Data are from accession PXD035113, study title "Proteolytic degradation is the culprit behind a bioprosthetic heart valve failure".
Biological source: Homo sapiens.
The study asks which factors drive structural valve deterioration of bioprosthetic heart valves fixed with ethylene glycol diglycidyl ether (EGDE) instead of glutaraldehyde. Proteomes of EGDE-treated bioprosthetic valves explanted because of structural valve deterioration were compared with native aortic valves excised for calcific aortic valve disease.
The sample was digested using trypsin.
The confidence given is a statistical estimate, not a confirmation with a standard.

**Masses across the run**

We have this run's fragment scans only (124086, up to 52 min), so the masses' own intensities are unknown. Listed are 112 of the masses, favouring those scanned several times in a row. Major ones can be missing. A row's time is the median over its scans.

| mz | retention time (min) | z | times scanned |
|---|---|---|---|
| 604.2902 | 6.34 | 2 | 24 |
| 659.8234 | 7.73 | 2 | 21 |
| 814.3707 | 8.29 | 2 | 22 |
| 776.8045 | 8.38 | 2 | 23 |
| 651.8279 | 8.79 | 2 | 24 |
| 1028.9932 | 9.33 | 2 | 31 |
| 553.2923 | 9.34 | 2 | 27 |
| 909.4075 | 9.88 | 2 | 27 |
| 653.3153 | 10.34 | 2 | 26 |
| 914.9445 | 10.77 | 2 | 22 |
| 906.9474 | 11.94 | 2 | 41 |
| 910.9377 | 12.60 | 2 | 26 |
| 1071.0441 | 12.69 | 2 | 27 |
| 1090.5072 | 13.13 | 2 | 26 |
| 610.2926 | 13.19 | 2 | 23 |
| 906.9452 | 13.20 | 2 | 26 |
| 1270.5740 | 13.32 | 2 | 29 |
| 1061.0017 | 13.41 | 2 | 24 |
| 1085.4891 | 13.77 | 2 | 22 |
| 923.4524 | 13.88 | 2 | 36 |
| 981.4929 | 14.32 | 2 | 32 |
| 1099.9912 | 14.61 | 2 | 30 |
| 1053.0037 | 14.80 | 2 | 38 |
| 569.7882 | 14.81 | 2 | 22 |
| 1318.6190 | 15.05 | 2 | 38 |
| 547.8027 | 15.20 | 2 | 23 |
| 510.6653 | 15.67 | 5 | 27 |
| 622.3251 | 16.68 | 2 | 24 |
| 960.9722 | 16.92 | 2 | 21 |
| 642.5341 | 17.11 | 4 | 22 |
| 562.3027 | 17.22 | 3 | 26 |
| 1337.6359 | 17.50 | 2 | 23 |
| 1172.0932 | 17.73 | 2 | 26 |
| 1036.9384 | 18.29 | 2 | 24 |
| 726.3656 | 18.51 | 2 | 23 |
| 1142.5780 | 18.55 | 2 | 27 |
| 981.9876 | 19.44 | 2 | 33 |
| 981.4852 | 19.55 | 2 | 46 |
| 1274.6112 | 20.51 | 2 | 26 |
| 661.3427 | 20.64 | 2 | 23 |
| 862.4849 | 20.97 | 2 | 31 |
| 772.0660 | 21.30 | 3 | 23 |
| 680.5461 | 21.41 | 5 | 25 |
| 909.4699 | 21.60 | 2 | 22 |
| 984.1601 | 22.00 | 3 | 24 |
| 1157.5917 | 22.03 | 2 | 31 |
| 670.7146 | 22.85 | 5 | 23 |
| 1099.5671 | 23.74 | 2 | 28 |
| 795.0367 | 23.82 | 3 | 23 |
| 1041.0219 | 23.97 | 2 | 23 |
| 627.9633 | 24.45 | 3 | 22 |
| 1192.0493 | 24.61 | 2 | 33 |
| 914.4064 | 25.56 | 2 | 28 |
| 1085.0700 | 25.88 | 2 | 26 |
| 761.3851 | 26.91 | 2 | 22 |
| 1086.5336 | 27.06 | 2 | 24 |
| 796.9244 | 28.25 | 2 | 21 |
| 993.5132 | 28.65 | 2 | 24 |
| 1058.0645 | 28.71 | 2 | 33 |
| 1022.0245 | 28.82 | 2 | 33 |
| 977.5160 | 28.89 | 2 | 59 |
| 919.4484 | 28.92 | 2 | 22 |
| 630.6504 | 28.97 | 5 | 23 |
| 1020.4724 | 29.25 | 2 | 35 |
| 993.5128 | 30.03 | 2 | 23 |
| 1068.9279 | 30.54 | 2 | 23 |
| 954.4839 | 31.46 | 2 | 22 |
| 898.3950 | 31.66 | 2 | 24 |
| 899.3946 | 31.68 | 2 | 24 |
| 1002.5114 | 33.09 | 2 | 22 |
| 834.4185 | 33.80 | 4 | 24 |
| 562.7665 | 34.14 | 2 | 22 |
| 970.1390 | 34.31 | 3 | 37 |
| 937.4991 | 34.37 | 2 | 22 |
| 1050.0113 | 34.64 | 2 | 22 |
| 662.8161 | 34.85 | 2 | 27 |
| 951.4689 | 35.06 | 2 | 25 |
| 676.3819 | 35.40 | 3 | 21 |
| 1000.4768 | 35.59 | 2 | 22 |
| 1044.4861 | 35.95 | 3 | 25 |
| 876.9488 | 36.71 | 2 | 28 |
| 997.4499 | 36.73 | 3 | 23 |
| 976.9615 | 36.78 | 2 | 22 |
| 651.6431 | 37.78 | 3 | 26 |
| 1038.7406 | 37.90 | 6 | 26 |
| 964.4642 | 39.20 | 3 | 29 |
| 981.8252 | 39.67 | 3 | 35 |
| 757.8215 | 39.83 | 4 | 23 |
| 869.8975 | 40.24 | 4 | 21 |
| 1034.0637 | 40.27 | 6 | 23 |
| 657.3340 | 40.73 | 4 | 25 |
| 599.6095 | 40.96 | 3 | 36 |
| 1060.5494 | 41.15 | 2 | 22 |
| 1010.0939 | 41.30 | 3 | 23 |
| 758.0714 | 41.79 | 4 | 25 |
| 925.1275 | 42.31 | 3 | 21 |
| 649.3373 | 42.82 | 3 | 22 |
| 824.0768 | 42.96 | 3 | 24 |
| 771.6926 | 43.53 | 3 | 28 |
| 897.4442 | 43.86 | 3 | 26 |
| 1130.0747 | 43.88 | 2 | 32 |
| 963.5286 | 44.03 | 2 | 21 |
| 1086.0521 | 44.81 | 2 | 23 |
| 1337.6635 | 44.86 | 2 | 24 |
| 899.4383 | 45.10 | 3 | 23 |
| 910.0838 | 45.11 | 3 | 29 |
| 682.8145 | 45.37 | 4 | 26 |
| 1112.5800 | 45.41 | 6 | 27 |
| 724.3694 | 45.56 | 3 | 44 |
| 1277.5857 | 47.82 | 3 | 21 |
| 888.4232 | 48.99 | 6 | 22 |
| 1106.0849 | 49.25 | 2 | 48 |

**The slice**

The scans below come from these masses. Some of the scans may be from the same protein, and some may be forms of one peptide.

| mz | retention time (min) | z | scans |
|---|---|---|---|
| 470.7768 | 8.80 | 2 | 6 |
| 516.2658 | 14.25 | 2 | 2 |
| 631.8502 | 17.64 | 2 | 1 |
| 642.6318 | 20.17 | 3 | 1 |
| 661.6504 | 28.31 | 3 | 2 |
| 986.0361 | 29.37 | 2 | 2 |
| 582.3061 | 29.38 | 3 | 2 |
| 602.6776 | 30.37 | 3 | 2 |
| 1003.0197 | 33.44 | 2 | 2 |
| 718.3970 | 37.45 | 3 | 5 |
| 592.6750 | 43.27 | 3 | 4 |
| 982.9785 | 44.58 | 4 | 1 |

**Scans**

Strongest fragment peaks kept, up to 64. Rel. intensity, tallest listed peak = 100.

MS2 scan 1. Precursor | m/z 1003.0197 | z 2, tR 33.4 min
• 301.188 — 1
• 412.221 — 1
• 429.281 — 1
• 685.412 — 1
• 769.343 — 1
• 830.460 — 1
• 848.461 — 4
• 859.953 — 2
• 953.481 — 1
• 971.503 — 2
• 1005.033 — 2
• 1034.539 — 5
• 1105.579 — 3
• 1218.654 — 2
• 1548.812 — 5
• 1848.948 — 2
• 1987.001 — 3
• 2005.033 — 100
Putative IDs:
* ASQGIS[Dehydrated]NYLAWFQQKPGK (35%)
* none of these (65%)
Protein: Immunoglobulin kappa variable 1-16 (IGKV1-16, P04430), if the peptide is right
Explained peaks: 301.188 y3, 429.281 y4, 685.412 y6, 859.953 y15++, 1548.812 y13, 2005.033 parent

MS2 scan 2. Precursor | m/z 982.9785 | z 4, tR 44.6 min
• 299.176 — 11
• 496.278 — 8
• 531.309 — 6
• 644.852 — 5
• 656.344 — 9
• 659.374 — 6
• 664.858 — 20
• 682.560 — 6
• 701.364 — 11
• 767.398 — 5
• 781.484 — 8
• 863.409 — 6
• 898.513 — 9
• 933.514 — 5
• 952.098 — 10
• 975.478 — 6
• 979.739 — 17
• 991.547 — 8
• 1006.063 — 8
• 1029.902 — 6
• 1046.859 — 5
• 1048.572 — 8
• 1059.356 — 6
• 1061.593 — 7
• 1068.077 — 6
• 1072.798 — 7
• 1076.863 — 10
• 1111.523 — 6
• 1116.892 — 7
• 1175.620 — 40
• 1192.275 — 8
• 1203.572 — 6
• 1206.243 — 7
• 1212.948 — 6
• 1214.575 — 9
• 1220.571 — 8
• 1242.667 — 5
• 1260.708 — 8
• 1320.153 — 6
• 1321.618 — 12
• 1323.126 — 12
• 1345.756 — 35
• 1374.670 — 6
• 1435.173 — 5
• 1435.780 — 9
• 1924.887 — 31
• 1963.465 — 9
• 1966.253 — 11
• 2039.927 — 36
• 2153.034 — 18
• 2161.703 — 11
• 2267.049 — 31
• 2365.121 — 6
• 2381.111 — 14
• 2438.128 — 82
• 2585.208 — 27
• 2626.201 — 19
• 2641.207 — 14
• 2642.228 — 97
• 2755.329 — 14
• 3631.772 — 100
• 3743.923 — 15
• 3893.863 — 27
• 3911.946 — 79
Putative IDs: unassigned

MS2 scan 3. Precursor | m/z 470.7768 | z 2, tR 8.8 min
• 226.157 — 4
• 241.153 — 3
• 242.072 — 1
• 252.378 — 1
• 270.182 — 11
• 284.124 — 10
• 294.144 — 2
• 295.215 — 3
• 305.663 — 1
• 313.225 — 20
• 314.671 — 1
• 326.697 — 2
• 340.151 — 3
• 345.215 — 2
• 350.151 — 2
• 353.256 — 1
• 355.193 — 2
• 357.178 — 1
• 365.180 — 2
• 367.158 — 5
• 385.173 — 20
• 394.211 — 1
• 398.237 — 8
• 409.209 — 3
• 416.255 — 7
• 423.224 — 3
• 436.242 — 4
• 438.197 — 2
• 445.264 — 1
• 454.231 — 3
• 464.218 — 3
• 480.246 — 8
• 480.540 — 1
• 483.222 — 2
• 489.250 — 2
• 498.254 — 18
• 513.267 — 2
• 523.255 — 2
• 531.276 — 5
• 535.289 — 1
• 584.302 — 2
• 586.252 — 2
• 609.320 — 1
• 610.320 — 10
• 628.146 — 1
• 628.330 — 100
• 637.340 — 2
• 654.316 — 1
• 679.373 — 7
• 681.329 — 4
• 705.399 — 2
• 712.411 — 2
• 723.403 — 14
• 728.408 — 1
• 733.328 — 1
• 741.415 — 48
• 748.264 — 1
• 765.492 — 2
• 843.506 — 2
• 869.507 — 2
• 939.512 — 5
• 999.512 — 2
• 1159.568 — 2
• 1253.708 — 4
Putative IDs:
* AKLPPVC[Carbamidomethyl]R (90%)
Protein: Unconventional myosin-XVIIIb (MYO18B, Q8IUG5)
Explained peaks: 295.215 b3-H2O, 313.225 b3, 314.671 y5++, 513.267 y4-H2O, 531.276 y4, 628.330 y5, 741.415 y6, 869.507 y7

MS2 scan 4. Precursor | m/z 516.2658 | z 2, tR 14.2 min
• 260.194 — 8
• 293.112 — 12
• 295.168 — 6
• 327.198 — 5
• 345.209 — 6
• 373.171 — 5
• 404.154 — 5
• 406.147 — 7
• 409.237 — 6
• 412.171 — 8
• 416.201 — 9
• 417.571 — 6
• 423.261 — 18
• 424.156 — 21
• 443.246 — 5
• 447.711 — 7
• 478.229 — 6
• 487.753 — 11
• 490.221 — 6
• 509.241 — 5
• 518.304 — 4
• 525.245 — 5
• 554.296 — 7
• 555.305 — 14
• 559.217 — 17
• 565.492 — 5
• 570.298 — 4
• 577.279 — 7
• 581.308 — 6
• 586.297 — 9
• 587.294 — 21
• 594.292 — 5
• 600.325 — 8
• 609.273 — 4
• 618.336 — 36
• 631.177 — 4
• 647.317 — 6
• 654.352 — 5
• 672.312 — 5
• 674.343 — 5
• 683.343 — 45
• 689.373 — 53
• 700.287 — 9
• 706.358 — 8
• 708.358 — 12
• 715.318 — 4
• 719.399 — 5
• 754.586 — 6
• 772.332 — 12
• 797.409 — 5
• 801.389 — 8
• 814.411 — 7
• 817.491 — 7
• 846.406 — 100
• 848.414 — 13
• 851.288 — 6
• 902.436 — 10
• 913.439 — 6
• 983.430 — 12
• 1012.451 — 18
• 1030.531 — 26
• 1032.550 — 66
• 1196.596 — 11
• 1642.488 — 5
Putative IDs:
* GKYEMYLK (99%)
Protein: Inter-alpha-trypsin inhibitor heavy chain H3 (ITIH3, Q06033)
Explained peaks: 260.194 y2, 423.261 y3, 424.156 internal-YEM, 478.229 b4, 487.753 y7++, 554.296 y4, 609.273 b5, 683.343 y5, 772.332 b6, 846.406 y6

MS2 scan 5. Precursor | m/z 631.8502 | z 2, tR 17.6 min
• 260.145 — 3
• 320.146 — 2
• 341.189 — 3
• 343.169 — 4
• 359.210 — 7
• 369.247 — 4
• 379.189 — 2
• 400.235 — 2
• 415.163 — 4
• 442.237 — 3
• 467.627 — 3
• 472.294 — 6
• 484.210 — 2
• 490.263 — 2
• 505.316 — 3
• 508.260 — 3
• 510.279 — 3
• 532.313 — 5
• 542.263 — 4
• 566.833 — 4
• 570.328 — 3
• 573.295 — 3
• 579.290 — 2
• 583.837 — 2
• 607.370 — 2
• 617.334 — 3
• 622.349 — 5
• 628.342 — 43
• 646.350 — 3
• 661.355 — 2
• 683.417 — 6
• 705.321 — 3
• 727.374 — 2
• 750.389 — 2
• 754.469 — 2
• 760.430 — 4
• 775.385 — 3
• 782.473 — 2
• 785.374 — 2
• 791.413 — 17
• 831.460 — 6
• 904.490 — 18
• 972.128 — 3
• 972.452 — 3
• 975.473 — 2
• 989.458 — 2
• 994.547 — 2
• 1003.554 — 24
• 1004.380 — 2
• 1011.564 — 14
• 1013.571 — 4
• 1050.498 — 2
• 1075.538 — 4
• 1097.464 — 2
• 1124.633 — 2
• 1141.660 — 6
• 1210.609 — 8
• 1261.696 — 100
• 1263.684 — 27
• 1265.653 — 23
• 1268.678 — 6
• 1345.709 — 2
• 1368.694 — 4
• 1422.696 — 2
Putative IDs:
* MKVIYPAVEGR (90%)
Protein: 5'-nucleotidase (NT5E, P21589)
Explained peaks: 260.145 b2, 343.169 y3-H2O, 359.210 b3, 442.237 y4-H2O, 472.294 b4, 628.342 y6, 791.413 y7, 904.490 y8, 1003.554 y9

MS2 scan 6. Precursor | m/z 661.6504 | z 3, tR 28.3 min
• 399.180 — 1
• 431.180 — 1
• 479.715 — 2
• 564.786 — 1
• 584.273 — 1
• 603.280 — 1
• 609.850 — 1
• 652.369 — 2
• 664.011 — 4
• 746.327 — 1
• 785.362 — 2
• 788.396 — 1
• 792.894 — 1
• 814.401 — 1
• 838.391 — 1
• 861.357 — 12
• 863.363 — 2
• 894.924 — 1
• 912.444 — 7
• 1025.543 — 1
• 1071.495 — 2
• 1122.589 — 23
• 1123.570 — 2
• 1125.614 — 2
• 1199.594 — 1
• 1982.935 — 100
Putative IDs:
* C[Pyro-carbamidomethyl]RVPSYDPLKMDEVYK (40%)
* none of these (60%)
Protein: 5'-nucleotidase (NT5E, P21589), if the peptide is right
Explained peaks: 399.180 b3, 431.180 b7++, 479.715 b8++, 746.327 b6, 792.894 y13++, 861.357 b7, 912.444 y7, 1025.543 y8, 1071.495 b9, 1122.589 y9, 1199.594 b10, 1982.935 parent

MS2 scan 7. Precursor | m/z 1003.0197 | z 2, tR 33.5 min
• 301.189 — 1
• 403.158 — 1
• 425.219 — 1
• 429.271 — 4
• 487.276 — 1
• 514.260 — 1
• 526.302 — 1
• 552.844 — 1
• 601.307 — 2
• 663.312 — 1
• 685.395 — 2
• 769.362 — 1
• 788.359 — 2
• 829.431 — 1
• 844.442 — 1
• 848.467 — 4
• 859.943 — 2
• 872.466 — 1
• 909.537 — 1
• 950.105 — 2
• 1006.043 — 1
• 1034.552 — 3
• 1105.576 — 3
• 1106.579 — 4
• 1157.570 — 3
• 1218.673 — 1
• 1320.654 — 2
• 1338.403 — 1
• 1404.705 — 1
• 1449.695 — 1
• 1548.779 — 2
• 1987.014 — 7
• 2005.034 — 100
Putative IDs:
* ASQGIS[Dehydrated]NYLAWFQQKPGK (35%)
* none of these (65%)
Protein: Immunoglobulin kappa variable 1-16 (IGKV1-16, P04430), if the peptide is right
Explained peaks: 301.189 y3, 429.271 y4, 685.395 y6, 859.943 y15++, 1320.654 b12, 1548.779 y13

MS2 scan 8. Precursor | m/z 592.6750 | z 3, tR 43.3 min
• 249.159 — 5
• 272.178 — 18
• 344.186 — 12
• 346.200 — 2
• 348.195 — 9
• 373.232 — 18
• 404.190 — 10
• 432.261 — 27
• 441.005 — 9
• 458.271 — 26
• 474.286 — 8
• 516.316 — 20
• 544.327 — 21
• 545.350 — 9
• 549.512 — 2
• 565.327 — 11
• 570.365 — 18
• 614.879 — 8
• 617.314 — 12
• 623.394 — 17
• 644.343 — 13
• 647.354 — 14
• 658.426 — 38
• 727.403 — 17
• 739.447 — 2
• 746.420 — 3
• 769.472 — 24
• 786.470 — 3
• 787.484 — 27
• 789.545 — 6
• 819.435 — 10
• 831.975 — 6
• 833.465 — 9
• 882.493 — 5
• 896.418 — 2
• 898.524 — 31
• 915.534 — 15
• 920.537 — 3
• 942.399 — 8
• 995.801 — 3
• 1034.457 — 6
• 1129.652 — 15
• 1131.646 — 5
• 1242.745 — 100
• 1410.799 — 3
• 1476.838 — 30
Putative IDs:
* LWAYLTIEQLLEKR (99%)
Protein: Inter-alpha-trypsin inhibitor heavy chain H3 (ITIH3, Q06033)
Explained peaks: 272.178 a2, 348.195 internal-AYL, 432.261 y3, 458.271 y7++, 545.350 y4, 565.327 y9++, 647.354 b5, 658.426 y5, 769.472 y6-NH3, 786.470 y6, 831.975 y13++, 915.534 y7, 1129.652 y9, 1242.745 y10, 1476.838 y12

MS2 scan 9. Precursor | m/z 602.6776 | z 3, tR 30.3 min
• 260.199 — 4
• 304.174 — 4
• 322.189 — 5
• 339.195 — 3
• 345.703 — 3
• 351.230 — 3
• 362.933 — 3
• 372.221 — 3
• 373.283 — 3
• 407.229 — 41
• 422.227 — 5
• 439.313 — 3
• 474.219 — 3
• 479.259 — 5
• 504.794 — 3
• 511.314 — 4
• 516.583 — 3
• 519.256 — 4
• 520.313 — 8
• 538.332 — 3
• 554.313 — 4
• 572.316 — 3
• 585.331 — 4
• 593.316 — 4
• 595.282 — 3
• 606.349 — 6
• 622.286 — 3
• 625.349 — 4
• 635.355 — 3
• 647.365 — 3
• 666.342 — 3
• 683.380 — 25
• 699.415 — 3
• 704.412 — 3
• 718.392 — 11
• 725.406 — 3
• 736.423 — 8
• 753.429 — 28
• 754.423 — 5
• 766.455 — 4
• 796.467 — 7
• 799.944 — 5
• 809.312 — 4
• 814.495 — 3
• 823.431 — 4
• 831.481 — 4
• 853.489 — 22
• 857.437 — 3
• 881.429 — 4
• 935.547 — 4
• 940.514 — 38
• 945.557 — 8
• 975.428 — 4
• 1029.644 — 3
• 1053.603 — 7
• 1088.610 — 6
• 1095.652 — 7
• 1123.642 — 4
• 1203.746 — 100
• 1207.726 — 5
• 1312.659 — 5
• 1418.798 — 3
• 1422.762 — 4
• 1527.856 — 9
Putative IDs:
* AKGPLASQISGLYLPYK (99%)
Protein: 5'-nucleotidase (NT5E, P21589)
Explained peaks: 407.229 y3, 520.313 y4, 538.332 b6, 635.355 b13-NH3++, 666.342 y5-NH3, 683.380 y5, 718.392 y13-NH3++, 753.429 b8, 796.467 y6, 853.489 y7, 935.547 b10-H2O, 940.514 y8, 1053.603 y9, 1095.652 a12, 1123.642 b12

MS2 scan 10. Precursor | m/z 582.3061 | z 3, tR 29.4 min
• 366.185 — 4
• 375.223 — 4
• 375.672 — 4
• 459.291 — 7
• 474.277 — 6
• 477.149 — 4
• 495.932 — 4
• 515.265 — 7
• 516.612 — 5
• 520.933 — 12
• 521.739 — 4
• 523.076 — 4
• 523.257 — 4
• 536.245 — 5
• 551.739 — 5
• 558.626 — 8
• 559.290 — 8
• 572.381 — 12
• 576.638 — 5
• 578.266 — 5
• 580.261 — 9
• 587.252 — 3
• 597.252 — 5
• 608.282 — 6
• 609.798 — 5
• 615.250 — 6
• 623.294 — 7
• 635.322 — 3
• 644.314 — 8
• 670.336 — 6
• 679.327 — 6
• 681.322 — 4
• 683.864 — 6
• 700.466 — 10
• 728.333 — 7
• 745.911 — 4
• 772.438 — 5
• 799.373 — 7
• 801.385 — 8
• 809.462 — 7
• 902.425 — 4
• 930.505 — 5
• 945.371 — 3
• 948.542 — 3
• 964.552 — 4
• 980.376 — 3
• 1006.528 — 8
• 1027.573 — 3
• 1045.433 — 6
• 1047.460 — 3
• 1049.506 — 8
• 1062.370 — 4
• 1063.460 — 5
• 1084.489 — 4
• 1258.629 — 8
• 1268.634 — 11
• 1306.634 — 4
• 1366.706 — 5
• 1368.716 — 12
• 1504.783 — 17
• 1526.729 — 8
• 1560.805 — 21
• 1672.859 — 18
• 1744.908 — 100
Putative IDs:
* ALGHSGFEMDKLIAQK (99%)
Protein: 5'-nucleotidase (NT5E, P21589)
Explained peaks: 459.291 y4, 520.933 y14+++, 523.257 b6, 558.626 y15+++, 572.381 y5, 576.638 parent-NH3+++, 578.266 b11-H2O++, 670.336 b7, 683.864 y12++, 700.466 y6, 799.373 b8, 1045.433 b10, 1268.634 b12-H2O, 1366.706 y12, 1560.805 y14, 1744.908 parent

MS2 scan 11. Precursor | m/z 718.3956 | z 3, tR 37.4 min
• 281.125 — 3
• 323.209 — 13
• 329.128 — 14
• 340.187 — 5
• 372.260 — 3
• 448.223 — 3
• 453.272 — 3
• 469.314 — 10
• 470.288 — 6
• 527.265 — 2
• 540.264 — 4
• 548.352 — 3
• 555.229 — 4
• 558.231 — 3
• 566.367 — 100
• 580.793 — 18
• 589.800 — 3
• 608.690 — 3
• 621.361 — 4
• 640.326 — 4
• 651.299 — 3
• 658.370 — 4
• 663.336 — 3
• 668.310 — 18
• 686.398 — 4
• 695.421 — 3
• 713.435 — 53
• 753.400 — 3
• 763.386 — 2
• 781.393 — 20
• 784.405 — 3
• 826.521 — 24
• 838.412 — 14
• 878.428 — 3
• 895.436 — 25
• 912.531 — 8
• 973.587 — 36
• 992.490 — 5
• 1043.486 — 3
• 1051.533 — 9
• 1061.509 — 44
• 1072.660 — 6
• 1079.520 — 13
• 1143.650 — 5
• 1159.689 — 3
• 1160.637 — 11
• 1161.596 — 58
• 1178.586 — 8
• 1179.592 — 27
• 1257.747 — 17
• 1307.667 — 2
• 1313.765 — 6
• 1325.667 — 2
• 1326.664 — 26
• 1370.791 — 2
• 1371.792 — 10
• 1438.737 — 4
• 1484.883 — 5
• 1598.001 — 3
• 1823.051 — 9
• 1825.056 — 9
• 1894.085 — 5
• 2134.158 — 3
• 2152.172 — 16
Putative IDs:
* VEDAKIAILTC[Carbamidomethyl]PFEPPKPK (60%)
* none of these (40%)
Protein: T-complex protein 1 subunit epsilon (CCT5, P48643), if the peptide is right
Explained peaks: 372.260 y3, 469.314 y4, 566.367 y5, 695.421 y6

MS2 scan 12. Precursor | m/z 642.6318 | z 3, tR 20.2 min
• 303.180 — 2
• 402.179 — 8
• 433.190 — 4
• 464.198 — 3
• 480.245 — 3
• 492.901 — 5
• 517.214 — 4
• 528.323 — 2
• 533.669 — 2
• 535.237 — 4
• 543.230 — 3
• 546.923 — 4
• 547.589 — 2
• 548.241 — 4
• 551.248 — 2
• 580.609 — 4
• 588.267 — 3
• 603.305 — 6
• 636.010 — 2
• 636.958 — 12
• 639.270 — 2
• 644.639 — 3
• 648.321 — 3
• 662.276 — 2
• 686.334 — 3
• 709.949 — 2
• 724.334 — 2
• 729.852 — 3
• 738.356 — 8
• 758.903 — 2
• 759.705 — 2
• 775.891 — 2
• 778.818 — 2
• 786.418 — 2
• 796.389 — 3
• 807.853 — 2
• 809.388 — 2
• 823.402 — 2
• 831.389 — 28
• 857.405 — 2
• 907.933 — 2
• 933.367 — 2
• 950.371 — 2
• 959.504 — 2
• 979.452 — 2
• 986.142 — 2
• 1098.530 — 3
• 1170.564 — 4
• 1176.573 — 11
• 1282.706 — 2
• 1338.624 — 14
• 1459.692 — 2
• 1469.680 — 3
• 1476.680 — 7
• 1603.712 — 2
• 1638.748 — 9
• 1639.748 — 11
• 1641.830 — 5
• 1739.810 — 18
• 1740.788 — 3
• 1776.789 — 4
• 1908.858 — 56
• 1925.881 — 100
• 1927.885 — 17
Putative IDs:
* WTYHYSEKPMNWQR (99%)
Protein: L-selectin (SELL, P14151)
Explained peaks: 303.180 y2, 402.179 internal-TYH, 433.190 b3-H2O, 464.198 internal-YHY, 480.245 y7++, 546.923 y12+++, 548.241 b8++, 580.609 y13+++, 588.267 b4, 603.305 y4, 636.958 parent-NH3+++, 729.852 y11-NH3++, 738.356 y11++, 831.389 y6, 959.504 y7, 1338.624 y10, 1638.748 y12, 1639.748 y12 M+1, 1739.810 y13, 1925.881 parent

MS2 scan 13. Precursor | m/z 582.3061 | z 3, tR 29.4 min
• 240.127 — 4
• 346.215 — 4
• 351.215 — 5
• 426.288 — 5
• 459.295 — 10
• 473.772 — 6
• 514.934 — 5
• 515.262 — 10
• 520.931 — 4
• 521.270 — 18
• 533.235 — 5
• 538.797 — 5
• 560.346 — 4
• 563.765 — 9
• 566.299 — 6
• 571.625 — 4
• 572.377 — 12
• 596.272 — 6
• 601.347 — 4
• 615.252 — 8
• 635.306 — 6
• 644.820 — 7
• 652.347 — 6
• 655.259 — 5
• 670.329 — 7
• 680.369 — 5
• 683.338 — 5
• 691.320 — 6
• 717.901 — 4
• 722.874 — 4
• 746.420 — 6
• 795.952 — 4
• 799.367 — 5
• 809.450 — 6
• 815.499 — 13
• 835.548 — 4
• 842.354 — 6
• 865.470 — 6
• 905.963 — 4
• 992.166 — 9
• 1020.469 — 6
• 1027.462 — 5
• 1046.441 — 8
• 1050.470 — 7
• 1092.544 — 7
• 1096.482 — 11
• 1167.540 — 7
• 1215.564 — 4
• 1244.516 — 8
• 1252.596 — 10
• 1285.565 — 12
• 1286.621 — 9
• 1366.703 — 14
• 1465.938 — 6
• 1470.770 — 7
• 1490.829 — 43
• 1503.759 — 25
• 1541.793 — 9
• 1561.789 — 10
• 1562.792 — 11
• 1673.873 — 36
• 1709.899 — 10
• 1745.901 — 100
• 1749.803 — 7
Same precursor as scan 10 and at about the same time. Shared peaks include that scan's b7, b8, y4, y5, y12 and y14+++.
Putative IDs:
* ALGHSGFEMDKLIAQK (99%)
Protein: 5'-nucleotidase (NT5E, P21589)
Explained peaks: 346.215 y3, 459.295 y4, 473.772 y8++, 520.931 y14+++, 572.377 y5, 635.306 b12-NH3++, 670.329 b7, 799.367 b8, 815.499 y7, 1286.621 b12, 1366.703 y12, 1503.759 y13, 1673.873 y15

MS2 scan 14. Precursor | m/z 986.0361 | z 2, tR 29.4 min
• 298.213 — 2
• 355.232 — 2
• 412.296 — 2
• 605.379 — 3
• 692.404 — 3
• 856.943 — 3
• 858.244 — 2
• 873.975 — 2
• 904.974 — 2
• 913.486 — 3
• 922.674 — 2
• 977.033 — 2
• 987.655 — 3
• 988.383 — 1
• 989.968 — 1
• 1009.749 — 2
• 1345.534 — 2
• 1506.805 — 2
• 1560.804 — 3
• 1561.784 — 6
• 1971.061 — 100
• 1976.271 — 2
Putative IDs:
* IIALGHSGFEMDKLIAQK (60%)
* none of these (40%)
Protein: 5'-nucleotidase (NT5E, P21589), if the peptide is right
Explained peaks: 298.213 b3, 605.379 b6, 692.404 b7, 977.033 parent-H2O++, 1560.804 y14, 1971.061 parent

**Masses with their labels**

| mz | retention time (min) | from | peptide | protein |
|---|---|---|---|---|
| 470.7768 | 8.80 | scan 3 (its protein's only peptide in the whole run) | AKLPPVC[Carbamidomethyl]R | MYO18B (rests on one peptide) |
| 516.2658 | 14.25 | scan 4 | GKYEMYLK | ITIH3 |
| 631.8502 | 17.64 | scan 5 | MKVIYPAVEGR | NT5E |
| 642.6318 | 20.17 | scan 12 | WTYHYSEKPMNWQR | SELL |
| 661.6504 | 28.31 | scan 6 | C[Pyro-carbamidomethyl]RVPSYDPLKMDEVYK (only a guess) | NT5E, if the peptide is right |
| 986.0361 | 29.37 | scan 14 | IIALGHSGFEMDKLIAQK (uncertain) | NT5E, if the peptide is right |
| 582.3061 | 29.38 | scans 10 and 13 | ALGHSGFEMDKLIAQK | NT5E |
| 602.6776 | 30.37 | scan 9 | AKGPLASQISGLYLPYK | NT5E |
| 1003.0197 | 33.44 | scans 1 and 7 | ASQGIS[Dehydrated]NYLAWFQQKPGK (only a guess) | IGKV1-16, if the peptide is right |
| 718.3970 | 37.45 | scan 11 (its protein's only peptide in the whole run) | VEDAKIAILTC[Carbamidomethyl]PFEPPKPK (uncertain) | CCT5, if the peptide is right (rests on one peptide) |
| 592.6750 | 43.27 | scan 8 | LWAYLTIEQLLEKR | ITIH3 |
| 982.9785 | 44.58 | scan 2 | no label | - |

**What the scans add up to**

- Scans 4 and 8: 2 peptides of Inter-alpha-trypsin inhibitor heavy chain H3 (ITIH3, Q06033). These scans cover residues 165-172 and 557-570 of its 890 residues.
- Scans 5, 9, 10 and 13: 3 peptides of 5'-nucleotidase (NT5E, P21589). These scans cover residues 146-162, 217-232 and 535-545 of its 574 residues. Scans 6 and 14 may belong here too.